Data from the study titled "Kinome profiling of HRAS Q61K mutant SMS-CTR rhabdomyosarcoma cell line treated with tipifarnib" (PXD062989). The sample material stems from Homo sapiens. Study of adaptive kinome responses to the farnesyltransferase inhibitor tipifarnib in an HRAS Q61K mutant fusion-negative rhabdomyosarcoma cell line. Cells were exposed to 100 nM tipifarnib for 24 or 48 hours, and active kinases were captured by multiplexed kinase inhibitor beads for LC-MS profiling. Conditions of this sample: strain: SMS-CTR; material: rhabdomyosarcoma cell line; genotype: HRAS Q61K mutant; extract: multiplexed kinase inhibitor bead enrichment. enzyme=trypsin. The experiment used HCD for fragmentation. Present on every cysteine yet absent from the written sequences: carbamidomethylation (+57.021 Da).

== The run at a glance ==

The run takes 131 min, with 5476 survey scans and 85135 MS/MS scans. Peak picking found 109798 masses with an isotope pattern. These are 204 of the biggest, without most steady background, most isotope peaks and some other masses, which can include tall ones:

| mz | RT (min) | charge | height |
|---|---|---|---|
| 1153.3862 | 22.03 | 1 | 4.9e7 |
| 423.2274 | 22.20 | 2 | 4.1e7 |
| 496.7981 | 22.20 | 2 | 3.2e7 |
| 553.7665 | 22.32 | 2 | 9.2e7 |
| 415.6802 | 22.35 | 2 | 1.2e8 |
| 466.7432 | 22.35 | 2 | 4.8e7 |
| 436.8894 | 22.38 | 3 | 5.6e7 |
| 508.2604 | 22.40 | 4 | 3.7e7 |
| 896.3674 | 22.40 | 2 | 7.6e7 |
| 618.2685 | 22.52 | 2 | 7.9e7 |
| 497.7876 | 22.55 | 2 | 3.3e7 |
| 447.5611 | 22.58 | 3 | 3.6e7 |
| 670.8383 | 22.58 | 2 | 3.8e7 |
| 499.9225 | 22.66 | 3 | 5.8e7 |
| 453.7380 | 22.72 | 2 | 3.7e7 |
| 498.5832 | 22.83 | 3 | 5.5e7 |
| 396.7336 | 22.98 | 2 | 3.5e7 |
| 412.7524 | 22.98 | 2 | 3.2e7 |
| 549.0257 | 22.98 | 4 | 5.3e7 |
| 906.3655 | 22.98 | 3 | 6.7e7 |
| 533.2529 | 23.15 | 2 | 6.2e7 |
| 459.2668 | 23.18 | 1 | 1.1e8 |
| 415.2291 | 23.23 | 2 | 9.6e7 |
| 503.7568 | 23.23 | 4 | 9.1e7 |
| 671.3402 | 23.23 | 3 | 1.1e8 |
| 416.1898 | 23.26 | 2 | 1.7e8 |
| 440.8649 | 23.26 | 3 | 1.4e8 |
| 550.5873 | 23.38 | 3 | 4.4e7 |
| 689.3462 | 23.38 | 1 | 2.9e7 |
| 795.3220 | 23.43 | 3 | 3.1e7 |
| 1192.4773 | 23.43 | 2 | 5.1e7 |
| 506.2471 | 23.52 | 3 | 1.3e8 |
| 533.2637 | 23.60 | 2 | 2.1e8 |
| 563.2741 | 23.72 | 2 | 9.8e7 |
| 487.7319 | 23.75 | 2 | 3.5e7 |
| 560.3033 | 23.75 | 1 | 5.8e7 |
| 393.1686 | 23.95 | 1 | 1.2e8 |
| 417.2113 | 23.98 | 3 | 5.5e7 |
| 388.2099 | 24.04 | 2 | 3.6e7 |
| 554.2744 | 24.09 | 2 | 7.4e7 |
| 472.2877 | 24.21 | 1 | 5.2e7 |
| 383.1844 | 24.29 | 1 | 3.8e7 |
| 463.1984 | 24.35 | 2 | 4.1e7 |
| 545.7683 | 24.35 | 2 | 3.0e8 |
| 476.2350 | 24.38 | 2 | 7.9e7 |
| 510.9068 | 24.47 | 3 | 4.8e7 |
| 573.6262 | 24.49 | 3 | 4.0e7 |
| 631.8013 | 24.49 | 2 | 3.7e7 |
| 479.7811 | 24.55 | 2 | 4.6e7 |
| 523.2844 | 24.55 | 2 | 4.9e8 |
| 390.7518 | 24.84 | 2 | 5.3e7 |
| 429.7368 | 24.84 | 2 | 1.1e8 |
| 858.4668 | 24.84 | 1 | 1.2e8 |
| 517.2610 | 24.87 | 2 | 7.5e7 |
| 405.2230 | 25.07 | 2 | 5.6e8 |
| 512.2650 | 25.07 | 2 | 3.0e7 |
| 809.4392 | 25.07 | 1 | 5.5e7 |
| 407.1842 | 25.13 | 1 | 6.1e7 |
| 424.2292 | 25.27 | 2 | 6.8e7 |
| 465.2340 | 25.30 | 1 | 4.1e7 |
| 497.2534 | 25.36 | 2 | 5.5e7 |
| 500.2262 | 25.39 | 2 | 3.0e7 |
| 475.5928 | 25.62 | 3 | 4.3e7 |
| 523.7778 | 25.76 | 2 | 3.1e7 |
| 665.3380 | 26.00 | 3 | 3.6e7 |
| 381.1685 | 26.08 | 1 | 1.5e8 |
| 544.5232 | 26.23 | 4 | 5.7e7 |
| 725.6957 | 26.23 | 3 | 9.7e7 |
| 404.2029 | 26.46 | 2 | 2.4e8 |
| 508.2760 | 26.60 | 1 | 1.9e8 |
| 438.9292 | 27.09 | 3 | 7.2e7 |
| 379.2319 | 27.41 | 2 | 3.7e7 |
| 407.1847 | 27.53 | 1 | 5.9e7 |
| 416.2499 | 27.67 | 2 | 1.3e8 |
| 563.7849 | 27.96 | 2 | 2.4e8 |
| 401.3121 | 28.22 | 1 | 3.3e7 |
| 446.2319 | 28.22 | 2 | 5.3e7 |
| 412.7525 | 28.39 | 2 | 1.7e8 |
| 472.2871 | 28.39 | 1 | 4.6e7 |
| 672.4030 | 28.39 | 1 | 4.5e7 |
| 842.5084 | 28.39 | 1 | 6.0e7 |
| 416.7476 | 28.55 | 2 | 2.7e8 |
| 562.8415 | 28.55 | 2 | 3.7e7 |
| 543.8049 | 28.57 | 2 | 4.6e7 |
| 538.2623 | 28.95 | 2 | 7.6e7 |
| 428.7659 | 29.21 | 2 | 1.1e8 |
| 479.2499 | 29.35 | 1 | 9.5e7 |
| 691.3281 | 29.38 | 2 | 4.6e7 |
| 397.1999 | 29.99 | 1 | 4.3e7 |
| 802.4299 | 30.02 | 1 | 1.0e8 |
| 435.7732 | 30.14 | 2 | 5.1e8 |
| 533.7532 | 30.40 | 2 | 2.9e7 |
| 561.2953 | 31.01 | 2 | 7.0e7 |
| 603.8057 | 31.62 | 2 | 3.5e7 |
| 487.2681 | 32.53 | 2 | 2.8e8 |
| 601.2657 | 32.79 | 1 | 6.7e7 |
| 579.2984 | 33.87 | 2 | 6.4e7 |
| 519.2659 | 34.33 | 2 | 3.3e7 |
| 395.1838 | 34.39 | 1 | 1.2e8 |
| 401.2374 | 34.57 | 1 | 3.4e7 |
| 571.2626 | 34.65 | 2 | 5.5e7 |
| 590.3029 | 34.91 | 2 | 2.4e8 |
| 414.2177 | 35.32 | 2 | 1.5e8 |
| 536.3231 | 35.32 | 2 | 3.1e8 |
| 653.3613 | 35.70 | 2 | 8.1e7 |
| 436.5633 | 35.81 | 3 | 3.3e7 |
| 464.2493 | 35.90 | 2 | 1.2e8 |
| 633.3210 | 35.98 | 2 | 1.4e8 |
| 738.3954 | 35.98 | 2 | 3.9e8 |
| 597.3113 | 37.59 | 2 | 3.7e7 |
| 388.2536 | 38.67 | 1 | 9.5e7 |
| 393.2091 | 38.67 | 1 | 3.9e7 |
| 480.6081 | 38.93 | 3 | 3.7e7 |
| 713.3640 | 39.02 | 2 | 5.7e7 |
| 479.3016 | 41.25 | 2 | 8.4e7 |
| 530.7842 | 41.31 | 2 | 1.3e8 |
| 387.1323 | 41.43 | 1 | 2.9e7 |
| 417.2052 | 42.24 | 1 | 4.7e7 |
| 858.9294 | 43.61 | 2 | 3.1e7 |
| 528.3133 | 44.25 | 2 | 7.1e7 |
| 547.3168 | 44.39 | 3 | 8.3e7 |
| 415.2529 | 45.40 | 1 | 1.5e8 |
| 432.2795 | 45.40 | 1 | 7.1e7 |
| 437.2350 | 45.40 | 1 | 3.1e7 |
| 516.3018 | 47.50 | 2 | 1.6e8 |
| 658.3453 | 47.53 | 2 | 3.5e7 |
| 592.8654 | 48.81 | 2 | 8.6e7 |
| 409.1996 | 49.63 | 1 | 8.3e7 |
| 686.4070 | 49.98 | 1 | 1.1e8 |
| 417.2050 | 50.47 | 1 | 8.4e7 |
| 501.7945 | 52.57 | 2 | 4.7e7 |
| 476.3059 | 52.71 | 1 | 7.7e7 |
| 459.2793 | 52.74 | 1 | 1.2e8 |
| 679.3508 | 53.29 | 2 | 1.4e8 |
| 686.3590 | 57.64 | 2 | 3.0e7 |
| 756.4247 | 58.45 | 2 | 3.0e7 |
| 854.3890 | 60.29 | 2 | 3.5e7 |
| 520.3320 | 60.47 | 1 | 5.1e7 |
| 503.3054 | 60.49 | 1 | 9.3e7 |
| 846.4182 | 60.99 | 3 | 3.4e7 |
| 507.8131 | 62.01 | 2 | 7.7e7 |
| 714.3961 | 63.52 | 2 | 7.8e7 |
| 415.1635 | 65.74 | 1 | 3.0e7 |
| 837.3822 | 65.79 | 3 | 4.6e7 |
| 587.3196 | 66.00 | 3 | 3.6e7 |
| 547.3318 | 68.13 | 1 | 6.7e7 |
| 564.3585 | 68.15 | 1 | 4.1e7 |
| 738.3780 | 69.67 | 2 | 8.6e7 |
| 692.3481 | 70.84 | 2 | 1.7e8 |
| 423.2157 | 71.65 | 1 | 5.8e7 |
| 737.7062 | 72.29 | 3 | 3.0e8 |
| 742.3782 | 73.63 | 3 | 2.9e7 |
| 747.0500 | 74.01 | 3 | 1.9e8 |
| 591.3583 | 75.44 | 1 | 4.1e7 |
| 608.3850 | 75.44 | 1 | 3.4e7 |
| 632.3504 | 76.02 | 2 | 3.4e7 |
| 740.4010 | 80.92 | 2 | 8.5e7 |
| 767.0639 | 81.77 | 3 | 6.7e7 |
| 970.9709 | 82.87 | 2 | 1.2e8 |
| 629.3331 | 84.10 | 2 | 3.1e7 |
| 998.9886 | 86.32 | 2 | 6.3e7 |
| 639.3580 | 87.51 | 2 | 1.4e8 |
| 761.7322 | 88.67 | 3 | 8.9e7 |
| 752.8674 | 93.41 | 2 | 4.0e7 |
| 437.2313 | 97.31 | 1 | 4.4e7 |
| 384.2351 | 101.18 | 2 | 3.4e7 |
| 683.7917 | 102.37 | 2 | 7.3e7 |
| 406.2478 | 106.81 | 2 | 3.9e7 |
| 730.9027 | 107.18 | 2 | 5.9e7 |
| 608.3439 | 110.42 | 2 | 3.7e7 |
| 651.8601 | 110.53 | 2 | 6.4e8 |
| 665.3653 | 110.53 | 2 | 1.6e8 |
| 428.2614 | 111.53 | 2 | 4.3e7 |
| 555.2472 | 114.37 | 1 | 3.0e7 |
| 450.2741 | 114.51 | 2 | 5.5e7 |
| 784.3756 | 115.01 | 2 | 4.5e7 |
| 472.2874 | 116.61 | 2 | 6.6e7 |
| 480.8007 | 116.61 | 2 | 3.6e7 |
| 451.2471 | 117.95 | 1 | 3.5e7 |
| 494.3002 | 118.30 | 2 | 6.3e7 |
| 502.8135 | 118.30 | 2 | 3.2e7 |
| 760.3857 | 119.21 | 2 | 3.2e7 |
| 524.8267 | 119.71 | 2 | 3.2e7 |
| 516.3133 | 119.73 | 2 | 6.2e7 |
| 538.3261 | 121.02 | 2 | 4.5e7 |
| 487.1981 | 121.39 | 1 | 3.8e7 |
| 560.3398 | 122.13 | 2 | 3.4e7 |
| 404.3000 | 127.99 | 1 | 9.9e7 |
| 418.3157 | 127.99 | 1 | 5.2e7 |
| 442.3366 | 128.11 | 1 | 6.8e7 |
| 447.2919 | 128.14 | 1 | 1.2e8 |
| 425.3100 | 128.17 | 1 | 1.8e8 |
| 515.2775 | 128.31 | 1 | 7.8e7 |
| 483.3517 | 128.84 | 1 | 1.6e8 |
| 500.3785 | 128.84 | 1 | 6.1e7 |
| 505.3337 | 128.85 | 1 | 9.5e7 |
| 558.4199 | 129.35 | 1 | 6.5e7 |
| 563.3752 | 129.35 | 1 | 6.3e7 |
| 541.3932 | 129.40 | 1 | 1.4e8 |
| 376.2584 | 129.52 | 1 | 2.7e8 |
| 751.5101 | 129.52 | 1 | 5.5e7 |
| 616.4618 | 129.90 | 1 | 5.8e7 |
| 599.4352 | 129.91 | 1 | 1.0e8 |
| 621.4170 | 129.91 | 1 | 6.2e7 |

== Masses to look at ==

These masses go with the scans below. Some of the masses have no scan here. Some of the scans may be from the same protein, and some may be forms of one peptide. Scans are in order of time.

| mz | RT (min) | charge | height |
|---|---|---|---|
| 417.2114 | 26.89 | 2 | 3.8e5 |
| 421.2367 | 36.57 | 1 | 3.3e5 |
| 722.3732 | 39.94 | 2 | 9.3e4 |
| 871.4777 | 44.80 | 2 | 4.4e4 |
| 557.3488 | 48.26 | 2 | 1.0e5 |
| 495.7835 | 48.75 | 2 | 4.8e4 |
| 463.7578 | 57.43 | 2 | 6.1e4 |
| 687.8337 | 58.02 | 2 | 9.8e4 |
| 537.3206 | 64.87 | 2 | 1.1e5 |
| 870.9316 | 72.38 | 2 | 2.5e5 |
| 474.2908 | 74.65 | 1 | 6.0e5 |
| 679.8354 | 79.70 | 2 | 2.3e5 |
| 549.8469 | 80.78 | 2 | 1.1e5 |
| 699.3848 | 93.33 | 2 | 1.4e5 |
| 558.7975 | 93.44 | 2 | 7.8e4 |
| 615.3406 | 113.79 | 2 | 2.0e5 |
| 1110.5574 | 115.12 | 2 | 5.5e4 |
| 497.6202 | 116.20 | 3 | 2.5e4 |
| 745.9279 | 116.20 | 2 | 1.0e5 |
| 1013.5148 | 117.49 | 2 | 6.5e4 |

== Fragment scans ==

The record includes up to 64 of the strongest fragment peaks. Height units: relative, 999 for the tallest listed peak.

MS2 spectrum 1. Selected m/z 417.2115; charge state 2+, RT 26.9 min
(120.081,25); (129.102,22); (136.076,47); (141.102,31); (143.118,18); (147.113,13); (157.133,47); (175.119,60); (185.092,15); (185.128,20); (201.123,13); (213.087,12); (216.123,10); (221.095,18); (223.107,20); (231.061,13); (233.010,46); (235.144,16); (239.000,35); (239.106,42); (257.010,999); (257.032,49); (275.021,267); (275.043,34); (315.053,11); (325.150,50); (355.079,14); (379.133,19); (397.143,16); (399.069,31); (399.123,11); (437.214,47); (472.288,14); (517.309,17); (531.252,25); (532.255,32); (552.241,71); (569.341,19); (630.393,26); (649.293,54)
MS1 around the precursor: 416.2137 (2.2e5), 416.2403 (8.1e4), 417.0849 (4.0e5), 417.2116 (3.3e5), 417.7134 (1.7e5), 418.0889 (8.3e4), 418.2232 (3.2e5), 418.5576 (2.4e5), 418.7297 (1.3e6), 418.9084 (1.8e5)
Annotation:
y1 +R: 175.119
y3 +FD: 437.214
y4 +D: 552.241
y5 +P: 649.293
y5^2: 325.150
b2 +LA: 185.128
a2: 157.133
imm(F): 120.081
Leading candidate: LAPDFDR
Probability: 90%
Could also be: -
From: Very-long-chain (3R)-3-hydroxyacyl-CoA dehydratase 3 (HACD3, Q9P035)

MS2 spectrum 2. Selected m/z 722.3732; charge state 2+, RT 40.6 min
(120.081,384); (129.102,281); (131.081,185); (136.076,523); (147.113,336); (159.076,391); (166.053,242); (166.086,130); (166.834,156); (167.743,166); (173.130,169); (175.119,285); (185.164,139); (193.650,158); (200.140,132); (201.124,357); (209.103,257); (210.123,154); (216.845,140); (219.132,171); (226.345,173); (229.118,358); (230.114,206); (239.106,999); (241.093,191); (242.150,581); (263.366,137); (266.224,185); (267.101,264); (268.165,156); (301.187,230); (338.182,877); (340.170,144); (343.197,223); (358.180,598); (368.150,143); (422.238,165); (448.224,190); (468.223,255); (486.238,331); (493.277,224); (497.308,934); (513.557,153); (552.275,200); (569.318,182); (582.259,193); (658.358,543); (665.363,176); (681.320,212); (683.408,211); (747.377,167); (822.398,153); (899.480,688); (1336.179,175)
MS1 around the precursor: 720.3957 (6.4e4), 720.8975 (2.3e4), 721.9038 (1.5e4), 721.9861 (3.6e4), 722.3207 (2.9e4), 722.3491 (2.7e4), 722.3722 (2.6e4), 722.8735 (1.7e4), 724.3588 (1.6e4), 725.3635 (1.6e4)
Annotation:
y1 +K: 147.113
y3 +GP: 301.187
y5 +PV: 497.308
y7 +SV: 683.408
y9 +SE: 899.480
b2 +SA: 159.076
b3 +A: 230.114
y1-H2O: 129.102
a2: 131.081
Leading candidate: SAADSISESVPVGPK
Probability: 85%
Could also be: none of these (15%)
From: Ubiquitin carboxyl-terminal hydrolase 5 (USP5, P45974)

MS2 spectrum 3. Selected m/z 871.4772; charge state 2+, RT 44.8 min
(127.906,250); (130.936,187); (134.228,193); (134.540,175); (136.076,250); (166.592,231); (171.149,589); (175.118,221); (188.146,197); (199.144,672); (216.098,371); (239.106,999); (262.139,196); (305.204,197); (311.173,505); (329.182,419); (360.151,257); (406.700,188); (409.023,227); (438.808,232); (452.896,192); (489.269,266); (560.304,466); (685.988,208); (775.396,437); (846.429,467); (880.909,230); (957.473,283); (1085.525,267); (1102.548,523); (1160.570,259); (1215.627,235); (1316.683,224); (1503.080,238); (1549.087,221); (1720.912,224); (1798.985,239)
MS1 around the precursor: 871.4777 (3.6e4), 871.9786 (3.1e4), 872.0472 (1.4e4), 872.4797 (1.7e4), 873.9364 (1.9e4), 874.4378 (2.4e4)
Annotation:
y2 +DK: 262.139
y4 +QV: 489.269
y5 +A: 560.304
y7 +SQ: 775.396
y8 +A: 846.429
y10 +QQ: 1102.548
y11 +L: 1215.627
y12 +T: 1316.683
b2 +VV: 199.144
y9-NH3: 957.473
y10-NH3: 1085.525
a2: 171.149
int NT: 216.098
int LNT-H2O: 311.173
int LNT: 329.182
Leading candidate: VVLNTLQQASQAQVDK
Probability: 99%
Could also be: -
From: Importin subunit beta-1 (KPNB1, Q14974)

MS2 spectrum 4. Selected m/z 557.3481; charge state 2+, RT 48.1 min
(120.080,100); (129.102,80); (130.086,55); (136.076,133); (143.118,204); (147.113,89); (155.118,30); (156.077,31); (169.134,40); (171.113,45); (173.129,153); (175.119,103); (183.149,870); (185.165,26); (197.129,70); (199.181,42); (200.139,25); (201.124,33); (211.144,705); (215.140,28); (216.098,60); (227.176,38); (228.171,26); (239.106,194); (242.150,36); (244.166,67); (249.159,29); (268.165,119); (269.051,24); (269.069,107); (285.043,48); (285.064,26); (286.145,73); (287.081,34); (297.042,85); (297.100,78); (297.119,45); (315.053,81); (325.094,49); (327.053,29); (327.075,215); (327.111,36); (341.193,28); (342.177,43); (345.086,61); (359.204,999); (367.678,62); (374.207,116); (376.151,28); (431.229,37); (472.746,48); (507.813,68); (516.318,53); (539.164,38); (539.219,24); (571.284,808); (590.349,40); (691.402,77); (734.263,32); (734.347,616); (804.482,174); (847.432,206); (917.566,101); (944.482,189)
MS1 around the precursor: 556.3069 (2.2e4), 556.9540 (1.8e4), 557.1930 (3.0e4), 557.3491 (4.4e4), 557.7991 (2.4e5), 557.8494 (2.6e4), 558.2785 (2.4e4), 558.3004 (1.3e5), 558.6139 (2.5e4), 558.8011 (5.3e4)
Annotation:
y1 +K: 147.113
y5: 590.349
y6 +T: 691.402
y7 +L: 804.482
y8 +I: 917.566
y9^2 +P: 507.813
b2 +VP: 197.129
y1-H2O: 129.102
y1-NH3: 130.086
a2: 169.134
Leading candidate: VPILTQTLTK
Probability: 90%
Could also be: -
From: Importin subunit beta-1 (KPNB1, Q14974)

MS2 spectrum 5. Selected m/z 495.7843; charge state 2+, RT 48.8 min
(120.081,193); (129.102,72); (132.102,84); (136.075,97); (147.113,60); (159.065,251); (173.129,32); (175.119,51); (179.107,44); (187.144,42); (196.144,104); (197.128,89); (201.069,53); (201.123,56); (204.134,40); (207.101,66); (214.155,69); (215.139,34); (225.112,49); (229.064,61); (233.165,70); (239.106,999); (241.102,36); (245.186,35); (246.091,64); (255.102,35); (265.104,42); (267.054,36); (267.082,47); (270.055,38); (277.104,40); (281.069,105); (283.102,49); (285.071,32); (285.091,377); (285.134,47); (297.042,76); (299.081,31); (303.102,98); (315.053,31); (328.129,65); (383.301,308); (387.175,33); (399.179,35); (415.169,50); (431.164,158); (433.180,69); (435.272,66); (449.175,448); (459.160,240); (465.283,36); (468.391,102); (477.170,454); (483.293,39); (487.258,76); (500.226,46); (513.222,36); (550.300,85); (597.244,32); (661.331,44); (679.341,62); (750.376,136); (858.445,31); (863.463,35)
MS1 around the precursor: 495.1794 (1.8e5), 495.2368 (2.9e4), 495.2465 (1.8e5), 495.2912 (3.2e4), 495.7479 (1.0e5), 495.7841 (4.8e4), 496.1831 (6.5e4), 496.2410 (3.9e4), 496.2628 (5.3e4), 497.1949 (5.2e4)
Annotation: no assignments
Leading candidate: no confident match

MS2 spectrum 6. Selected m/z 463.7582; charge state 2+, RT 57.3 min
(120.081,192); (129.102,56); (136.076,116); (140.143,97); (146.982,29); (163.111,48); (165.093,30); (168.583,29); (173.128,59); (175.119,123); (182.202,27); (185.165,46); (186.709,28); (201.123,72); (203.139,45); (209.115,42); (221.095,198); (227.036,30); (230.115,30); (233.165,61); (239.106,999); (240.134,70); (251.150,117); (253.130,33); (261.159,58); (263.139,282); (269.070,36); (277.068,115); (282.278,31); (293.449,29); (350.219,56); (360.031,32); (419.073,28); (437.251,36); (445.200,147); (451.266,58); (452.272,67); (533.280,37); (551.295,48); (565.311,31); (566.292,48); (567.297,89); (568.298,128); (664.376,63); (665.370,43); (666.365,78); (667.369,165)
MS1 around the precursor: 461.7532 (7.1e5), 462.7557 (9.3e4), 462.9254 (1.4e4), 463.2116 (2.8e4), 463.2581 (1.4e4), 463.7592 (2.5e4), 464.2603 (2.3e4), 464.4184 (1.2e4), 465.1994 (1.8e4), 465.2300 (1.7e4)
Annotation:
y2 +PF: 263.139
b2 +LH: 251.150
b3 +V: 350.219
b4 +S: 437.251
b5 +N: 551.295
b6 +I: 664.376
b5-H2O: 533.280
imm(F): 120.081
Leading candidate: LHVSNIPF
Probability: 95%
Could also be: -
From: RNA binding protein fox-1 homolog 1 (RBFOX1, Q9NWB1) (or a close relative)

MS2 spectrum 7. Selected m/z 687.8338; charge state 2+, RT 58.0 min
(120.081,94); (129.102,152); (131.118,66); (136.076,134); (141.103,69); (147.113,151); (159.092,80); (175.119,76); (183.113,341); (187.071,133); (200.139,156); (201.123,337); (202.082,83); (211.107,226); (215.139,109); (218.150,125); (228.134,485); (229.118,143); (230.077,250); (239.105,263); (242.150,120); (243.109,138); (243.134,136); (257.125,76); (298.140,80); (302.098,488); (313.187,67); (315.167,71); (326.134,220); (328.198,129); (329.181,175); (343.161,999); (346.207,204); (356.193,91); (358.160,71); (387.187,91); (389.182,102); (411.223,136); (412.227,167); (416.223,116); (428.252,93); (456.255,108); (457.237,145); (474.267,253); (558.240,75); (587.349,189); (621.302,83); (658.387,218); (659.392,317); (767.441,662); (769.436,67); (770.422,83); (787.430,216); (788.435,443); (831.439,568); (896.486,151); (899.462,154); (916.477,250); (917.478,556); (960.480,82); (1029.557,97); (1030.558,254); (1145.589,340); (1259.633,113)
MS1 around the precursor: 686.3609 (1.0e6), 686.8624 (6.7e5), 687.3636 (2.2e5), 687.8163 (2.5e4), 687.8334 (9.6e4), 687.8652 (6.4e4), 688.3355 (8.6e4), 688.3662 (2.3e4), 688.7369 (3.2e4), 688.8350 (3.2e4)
Annotation:
y1 +R: 175.119
y4 +ELG: 474.267
y5 +M(ox): 621.302
y7 +PI: 831.439
y7^2: 416.223
y8 +E: 960.480
b2 +AD: 187.071
b3 +D: 302.098
y3-NH3: 328.198
y4-H2O: 456.255
y4-NH3: 457.237
y7-CH4SO: 767.441
y8-CH4SO: 896.486
Leading candidate: ADDLEPIM(ox)ELGR
Probability: 99%
Could also be: -
From: Dual specificity mitogen-activated protein kinase kinase 6 (MAP2K6, P52564)
Probably co-isolated: LNDLEEALQQAK (2+), giving y1 147.113, y2 218.150, b2 228.134, b3 343.161, y3 346.207, y5 587.349, y6 658.387, y7 787.430, y8 916.477, y9 1029.557

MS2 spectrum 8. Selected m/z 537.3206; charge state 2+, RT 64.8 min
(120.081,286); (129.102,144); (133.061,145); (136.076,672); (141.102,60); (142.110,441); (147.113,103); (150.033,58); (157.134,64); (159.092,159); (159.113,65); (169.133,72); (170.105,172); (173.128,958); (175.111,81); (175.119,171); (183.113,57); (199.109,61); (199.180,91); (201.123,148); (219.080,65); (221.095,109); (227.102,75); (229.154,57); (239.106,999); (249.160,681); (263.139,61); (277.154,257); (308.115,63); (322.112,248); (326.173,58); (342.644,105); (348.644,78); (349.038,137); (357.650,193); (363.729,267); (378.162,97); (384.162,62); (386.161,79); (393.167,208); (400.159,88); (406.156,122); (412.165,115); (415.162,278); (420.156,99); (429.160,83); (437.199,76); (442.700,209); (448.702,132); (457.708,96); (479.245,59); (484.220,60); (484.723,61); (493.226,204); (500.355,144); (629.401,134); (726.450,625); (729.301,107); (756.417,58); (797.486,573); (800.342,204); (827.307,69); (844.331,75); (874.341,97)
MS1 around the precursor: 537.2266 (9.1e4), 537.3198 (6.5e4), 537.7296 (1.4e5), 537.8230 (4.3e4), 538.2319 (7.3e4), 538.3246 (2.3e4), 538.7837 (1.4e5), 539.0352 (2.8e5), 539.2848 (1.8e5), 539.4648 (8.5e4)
Annotation:
y1 +R: 175.119
y4 +VLL: 500.355
y5 +E: 629.401
y6 +P: 726.450
y6^2: 363.729
y7 +A: 797.486
b2 +YI: 277.154
a2: 249.160
int PEV: 326.173
imm(Y): 136.076
Leading candidate: YIAPEVLLR
Probability: 80%
Could also be: YIAPEVILR (20%)
The I/L forms fit the peaks equally well.
From: Serine/threonine-protein kinase LATS1 (LATS1, O95835) (or a close relative)

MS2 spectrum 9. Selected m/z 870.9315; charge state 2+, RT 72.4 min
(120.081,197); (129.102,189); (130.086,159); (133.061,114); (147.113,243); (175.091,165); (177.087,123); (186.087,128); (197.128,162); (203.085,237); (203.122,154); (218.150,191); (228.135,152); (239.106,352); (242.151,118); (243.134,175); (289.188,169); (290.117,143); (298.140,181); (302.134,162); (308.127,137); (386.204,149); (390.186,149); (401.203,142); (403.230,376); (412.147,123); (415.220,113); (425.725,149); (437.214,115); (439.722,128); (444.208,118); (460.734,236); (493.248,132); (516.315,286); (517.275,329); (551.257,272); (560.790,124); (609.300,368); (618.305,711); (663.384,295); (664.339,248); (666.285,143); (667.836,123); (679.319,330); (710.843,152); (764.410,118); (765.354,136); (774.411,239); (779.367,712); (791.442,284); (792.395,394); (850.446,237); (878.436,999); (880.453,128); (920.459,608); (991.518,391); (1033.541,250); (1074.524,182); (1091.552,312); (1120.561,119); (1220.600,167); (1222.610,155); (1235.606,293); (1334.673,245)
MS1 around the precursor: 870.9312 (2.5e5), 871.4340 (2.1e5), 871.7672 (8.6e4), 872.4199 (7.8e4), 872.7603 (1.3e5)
Annotation:
y2 +AS: 177.087
y3 +M: 308.127
b2 +VQ: 228.135
b4 +HQ: 493.248
b6 +DA: 679.319
b7 +L: 792.395
b8 +Q: 920.459
b8^2: 460.734
b9 +I: 1033.541
b9^2: 517.275
b10 +S: 1120.561
b10^2: 560.790
b11 +D: 1235.606
b11^2: 618.305
b12 +V: 1334.673
b12^2: 667.836
y3-H2O: 290.117
b11-H2O^2: 609.300
a7: 764.410
int SDV: 302.134
int SDVV: 401.203
int ISDV: 415.220
int QISD: 444.208
Leading candidate: VQHQDALQISDVVMAS
Probability: 99%
Could also be: -
From: Importin subunit beta-1 (KPNB1, Q14974)

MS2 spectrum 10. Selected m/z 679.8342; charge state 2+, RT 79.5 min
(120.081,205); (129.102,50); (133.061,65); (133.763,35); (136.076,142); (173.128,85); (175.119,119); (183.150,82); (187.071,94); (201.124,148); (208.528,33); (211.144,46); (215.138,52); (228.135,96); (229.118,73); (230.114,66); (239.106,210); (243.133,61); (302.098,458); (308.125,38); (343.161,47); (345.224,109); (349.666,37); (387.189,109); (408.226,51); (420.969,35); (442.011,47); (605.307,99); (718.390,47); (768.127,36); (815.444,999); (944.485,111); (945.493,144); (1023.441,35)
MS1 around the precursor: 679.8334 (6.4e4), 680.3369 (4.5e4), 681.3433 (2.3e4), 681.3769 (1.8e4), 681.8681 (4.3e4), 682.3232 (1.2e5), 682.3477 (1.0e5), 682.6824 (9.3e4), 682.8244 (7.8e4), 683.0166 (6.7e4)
Relative to scan 7, the neutral mass is about 16.00 Da lighter. The peaks in common include that scan's b2, b3 and y1. Shifted by that mass, divided by the ion's charge: scan 7's y5 to 605.307, y7 to 815.444, y7^2 to 408.226, y8 to 944.485.
Annotation:
y1 +R: 175.119
y3 +LG: 345.224
y5 +ME: 605.307
y6 +I: 718.390
y7 +P: 815.444
y7^2: 408.226
y8 +E: 944.485
b2 +AD: 187.071
b3 +D: 302.098
int PI-CO: 183.150
int DL-CO: 201.124
int PI: 211.144
int LE-CO: 215.138
int DL: 229.118
int LE: 243.133
Leading candidate: ADDLEPIMELGR
Probability: 99%
Could also be: -
From: Dual specificity mitogen-activated protein kinase kinase 6 (MAP2K6, P52564)

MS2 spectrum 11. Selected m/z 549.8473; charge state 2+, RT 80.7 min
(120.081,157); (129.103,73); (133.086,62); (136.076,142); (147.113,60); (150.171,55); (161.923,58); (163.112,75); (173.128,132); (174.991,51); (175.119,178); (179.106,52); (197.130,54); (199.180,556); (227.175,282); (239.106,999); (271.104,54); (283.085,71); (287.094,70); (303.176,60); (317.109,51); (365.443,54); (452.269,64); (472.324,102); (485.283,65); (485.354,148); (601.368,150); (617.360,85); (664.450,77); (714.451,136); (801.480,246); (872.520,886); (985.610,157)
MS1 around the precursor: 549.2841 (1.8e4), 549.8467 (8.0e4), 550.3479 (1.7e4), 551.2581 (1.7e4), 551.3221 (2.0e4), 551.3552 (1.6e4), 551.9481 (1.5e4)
Annotation:
y1 +R: 175.119
y4 +LLA: 472.324
y5 +E: 601.368
y6 +I: 714.451
y7 +S: 801.480
y8 +A: 872.520
y9 +L: 985.610
b2 +IL: 227.175
a2: 199.180
Leading candidate: ILASIELLAR
Probability: 99%
Could also be: -
From: Serine/threonine-protein kinase B-raf (BRAF, P15056)

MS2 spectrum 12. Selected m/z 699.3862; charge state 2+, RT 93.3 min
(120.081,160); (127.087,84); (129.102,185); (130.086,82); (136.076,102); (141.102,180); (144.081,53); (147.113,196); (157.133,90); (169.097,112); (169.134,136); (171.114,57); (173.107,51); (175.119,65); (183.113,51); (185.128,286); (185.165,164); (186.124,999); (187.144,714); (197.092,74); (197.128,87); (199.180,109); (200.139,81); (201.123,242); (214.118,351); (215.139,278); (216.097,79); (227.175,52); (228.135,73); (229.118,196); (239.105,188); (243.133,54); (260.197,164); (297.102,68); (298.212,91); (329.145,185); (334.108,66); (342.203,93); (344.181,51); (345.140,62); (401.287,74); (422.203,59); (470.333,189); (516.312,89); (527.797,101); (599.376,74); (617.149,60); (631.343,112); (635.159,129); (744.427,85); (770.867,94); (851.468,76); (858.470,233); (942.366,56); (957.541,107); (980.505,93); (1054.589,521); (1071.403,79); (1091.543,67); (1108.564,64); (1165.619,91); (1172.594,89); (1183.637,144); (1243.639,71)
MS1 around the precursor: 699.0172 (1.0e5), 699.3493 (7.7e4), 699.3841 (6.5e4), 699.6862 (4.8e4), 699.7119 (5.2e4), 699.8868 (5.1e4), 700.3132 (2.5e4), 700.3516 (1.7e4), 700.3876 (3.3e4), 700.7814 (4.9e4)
Annotation:
y1 +R: 175.119
y3 +LI: 401.287
y4 +D: 516.312
y5 +D: 631.343
y6 +I: 744.427
y7 +N: 858.470
y8 +V: 957.541
y9 +P: 1054.589
y9^2: 527.797
y10 +E: 1183.637
b2 +TI: 215.139
b3 +E: 344.181
y10-H2O: 1165.619
b2-H2O: 197.128
a2: 187.144
int DLI: 342.203
Leading candidate: TIEPVNIDDLIR
Probability: 99%
Could also be: -
From: Serine/threonine-protein kinase B-raf (BRAF, P15056)

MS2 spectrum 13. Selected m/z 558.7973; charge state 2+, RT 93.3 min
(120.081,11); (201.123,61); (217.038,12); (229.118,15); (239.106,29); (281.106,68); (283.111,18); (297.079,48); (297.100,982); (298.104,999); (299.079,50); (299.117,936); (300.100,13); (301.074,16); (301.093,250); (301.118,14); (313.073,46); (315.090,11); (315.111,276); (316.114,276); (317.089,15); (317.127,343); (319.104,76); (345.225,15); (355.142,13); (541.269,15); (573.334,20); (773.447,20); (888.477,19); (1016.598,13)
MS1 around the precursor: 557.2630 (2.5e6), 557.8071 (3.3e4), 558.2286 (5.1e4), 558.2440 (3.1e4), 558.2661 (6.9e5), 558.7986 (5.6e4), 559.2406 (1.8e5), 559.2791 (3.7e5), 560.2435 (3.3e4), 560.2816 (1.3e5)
Annotation:
y3 +AVR: 345.225
y5 +ID: 573.334
y7 +SI: 773.447
y8 +D: 888.477
b2 +DL: 229.118
a2: 201.123
Leading candidate: DLDSIIDAVR
Probability: 75%
Could also be: none of these (25%)
From: Keratin, type II cytoskeletal 1b (KRT77, Q7Z794) (or a close relative), a common contaminant, if the peptide is right

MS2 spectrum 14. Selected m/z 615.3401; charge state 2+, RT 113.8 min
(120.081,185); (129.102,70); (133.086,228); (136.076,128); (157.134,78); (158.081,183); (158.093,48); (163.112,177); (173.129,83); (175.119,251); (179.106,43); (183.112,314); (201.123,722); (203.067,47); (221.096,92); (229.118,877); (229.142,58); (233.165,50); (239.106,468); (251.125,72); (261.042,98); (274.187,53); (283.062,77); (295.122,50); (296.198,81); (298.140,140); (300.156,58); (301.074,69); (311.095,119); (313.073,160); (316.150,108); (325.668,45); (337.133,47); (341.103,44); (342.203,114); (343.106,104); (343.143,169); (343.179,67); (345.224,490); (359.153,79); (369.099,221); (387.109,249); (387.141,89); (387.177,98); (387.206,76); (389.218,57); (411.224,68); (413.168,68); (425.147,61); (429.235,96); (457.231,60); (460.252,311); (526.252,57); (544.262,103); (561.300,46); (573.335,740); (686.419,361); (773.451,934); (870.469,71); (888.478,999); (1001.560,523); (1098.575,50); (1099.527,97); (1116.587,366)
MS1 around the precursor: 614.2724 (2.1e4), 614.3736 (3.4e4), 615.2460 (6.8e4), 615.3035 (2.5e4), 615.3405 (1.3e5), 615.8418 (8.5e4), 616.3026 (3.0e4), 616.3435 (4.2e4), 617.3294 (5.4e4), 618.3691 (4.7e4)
Annotation:
y1 +R: 175.119
y2 +V: 274.187
y3 +A: 345.224
y4 +D: 460.252
y5 +I: 573.335
y6 +I: 686.419
y7 +S: 773.451
y8 +D: 888.478
y9 +L: 1001.560
y10 +D: 1116.587
b2 +LD: 229.118
b3 +L: 342.203
b4 +D: 457.231
b5 +S: 544.262
y1-NH3: 158.093
y8-H2O: 870.469
y10-H2O: 1098.575
b5-H2O: 526.252
a2: 201.123
a4: 429.235
int DS: 203.067
int LDS-H2O: 298.140
int IDA: 300.156
int LDS: 316.150
Leading candidate: LDLDSIIDAVR
Probability: 99%
Could also be: -
From: Keratin, type II cytoskeletal 1b (KRT77, Q7Z794) (or a close relative), a common contaminant

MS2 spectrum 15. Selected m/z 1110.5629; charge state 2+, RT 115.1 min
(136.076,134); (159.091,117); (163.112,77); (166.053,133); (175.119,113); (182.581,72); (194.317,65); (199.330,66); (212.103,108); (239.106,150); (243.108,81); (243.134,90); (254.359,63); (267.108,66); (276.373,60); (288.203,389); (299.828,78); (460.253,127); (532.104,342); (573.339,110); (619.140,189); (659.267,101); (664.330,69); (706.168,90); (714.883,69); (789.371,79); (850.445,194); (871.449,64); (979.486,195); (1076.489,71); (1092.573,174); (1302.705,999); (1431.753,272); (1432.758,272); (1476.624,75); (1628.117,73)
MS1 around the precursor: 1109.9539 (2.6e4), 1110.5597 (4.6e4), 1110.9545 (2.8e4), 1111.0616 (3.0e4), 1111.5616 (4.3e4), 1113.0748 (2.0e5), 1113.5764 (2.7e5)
Annotation:
y1 +R: 175.119
y2 +L: 288.203
y4 +GD: 460.253
y5 +I: 573.339
y7 +NY: 850.445
y8 +E: 979.486
y9 +L: 1092.573
y11 +PL: 1302.705
y12 +E: 1431.753
b8: 789.371
b7-NH3: 659.267
int LE: 243.134
imm(Y): 136.076
y12 iso1: 1432.758
Leading candidate: TSTGTNNLEPLLENYIGDLR
Probability: 90%
Could also be: -
From: Keratin, type II cytoskeletal 1b (KRT77, Q7Z794) (or a close relative), a common contaminant

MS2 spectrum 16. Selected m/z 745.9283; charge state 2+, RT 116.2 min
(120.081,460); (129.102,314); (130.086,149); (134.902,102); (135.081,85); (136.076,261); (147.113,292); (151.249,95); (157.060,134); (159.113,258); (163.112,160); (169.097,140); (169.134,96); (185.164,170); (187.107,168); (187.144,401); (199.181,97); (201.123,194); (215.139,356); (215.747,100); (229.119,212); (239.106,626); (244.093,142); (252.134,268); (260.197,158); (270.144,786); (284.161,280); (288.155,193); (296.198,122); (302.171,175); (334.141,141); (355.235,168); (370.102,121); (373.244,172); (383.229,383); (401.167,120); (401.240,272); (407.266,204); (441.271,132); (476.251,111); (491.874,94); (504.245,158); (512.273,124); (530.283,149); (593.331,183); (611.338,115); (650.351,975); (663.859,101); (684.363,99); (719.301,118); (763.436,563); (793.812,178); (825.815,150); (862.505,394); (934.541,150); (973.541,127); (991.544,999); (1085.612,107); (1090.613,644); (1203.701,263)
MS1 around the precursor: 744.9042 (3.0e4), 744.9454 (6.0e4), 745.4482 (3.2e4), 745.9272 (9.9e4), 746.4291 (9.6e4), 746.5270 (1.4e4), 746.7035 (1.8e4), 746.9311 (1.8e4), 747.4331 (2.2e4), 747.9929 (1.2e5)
Annotation:
y1 +K: 147.113
y2 +L: 260.197
y3 +F: 407.266
y5 +GE: 593.331
y6 +G: 650.351
y7 +L: 763.436
y8 +V: 862.505
y9 +E: 991.544
y10 +V: 1090.613
y11 +L: 1203.701
b2 +VS: 187.107
b3 +T: 288.155
b4 +L: 401.240
y1-H2O: 129.102
y1-NH3: 130.086
y9-H2O: 973.541
b2-H2O: 169.097
b3-H2O: 270.144
b4-H2O: 383.229
b6-H2O: 611.338
a2: 159.113
a4: 373.244
int TL-CO: 187.144
int VE-CO: 201.123
int TL: 215.139
int VE: 229.119
int GGE: 244.093
int STL-H2O: 284.161
int STL: 302.171
int GEF: 334.141
int LVEV: 441.271
imm(F): 120.081
Leading candidate: VSTLVEVLGGEFLK
Probability: 99%
Could also be: -
From: Importin subunit beta-1 (KPNB1, Q14974)

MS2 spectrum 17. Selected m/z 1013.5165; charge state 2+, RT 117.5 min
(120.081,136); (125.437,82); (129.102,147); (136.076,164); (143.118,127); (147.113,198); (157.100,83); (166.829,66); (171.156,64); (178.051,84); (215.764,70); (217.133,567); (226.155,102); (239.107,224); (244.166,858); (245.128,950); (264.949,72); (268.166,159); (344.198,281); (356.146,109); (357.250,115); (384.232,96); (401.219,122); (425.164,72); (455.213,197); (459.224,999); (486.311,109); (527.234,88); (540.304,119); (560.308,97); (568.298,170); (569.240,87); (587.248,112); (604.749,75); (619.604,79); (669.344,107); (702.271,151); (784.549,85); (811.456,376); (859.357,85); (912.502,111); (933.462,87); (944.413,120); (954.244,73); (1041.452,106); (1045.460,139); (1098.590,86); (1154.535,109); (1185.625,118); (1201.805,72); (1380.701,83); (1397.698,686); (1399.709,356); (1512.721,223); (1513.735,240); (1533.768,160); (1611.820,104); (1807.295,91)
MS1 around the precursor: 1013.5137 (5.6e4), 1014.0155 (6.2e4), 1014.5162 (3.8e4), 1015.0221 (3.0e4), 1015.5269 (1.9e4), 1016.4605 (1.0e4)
Annotation:
y1 +K: 147.113
y2 +P: 244.166
y3 +I: 357.250
y7: 811.456
y8 +T: 912.502
y9 +W: 1098.590
y10 +S: 1185.625
y12 +PD: 1397.698
y13 +D: 1512.721
b3 +GIP: 268.166
y1-H2O: 129.102
y2-H2O: 226.155
a2: 143.118
int PFV: 344.198
int PEE: 356.146
int PEEV: 455.213
int PFVD: 459.224
int PEEVI: 568.298
int PDSWT: 587.248
imm(F): 120.081
y13 iso1: 1513.735
Leading candidate: GIPFVDPDSWTPEEVIPK
Probability: 99%
Could also be: -
From: Prolyl 3-hydroxylase 1 (P3H1, Q32P28)

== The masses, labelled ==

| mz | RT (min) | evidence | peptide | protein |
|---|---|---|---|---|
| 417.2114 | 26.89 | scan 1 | LAPDFDR | HACD3 |
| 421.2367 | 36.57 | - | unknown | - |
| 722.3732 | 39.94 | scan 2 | SAADSISESVPVGPK | USP5 |
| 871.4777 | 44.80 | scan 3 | VVLNTLQQASQAQVDK | KPNB1 |
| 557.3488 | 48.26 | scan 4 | VPILTQTLTK | KPNB1 |
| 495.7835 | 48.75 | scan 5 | unknown | - |
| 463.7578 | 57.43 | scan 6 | LHVSNIPF | RBFOX1 (or a close relative) |
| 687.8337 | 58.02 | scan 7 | ADDLEPIM(ox)ELGR | MAP2K6 |
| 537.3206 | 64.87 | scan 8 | YIAPEVLLR (I or L uncertain) | LATS1 (or a close relative) |
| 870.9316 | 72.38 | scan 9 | VQHQDALQISDVVMAS | KPNB1 |
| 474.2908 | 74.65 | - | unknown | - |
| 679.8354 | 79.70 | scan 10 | ADDLEPIMELGR | MAP2K6 |
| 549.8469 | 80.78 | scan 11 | ILASIELLAR | BRAF |
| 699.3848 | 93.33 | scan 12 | TIEPVNIDDLIR | BRAF |
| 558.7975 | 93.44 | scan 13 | DLDSIIDAVR (uncertain) | KRT77 (or a close relative), a contaminant, if the peptide is right |
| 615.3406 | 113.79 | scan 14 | LDLDSIIDAVR | KRT77 (or a close relative), a contaminant |
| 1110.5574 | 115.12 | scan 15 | TSTGTNNLEPLLENYIGDLR | KRT77 (or a close relative), a contaminant |
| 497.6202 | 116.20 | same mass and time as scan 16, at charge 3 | VSTLVEVLGGEFLK | KPNB1 |
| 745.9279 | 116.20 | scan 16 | VSTLVEVLGGEFLK | KPNB1 |
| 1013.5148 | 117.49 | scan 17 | GIPFVDPDSWTPEEVIPK | P3H1 |

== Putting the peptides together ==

- Scans 3, 4, 9 and 16: 4 peptides of Importin subunit beta-1 (KPNB1, Q14974). These scans cover residues 323-332, 595-610, 632-645 and 734-749 of its 876 residues.
- Scans 11 and 12: 2 peptides of Serine/threonine-protein kinase B-raf (BRAF, P15056). These scans cover residues 373-384 and 710-719 of its 766 residues.
- Scans 14 and 15: 2 peptides of Keratin, type II cytoskeletal 1b (KRT77, Q7Z794), a common contaminant. These scans cover residues 204-223 and 329-339 of its 578 residues. Scan 13 may belong here too.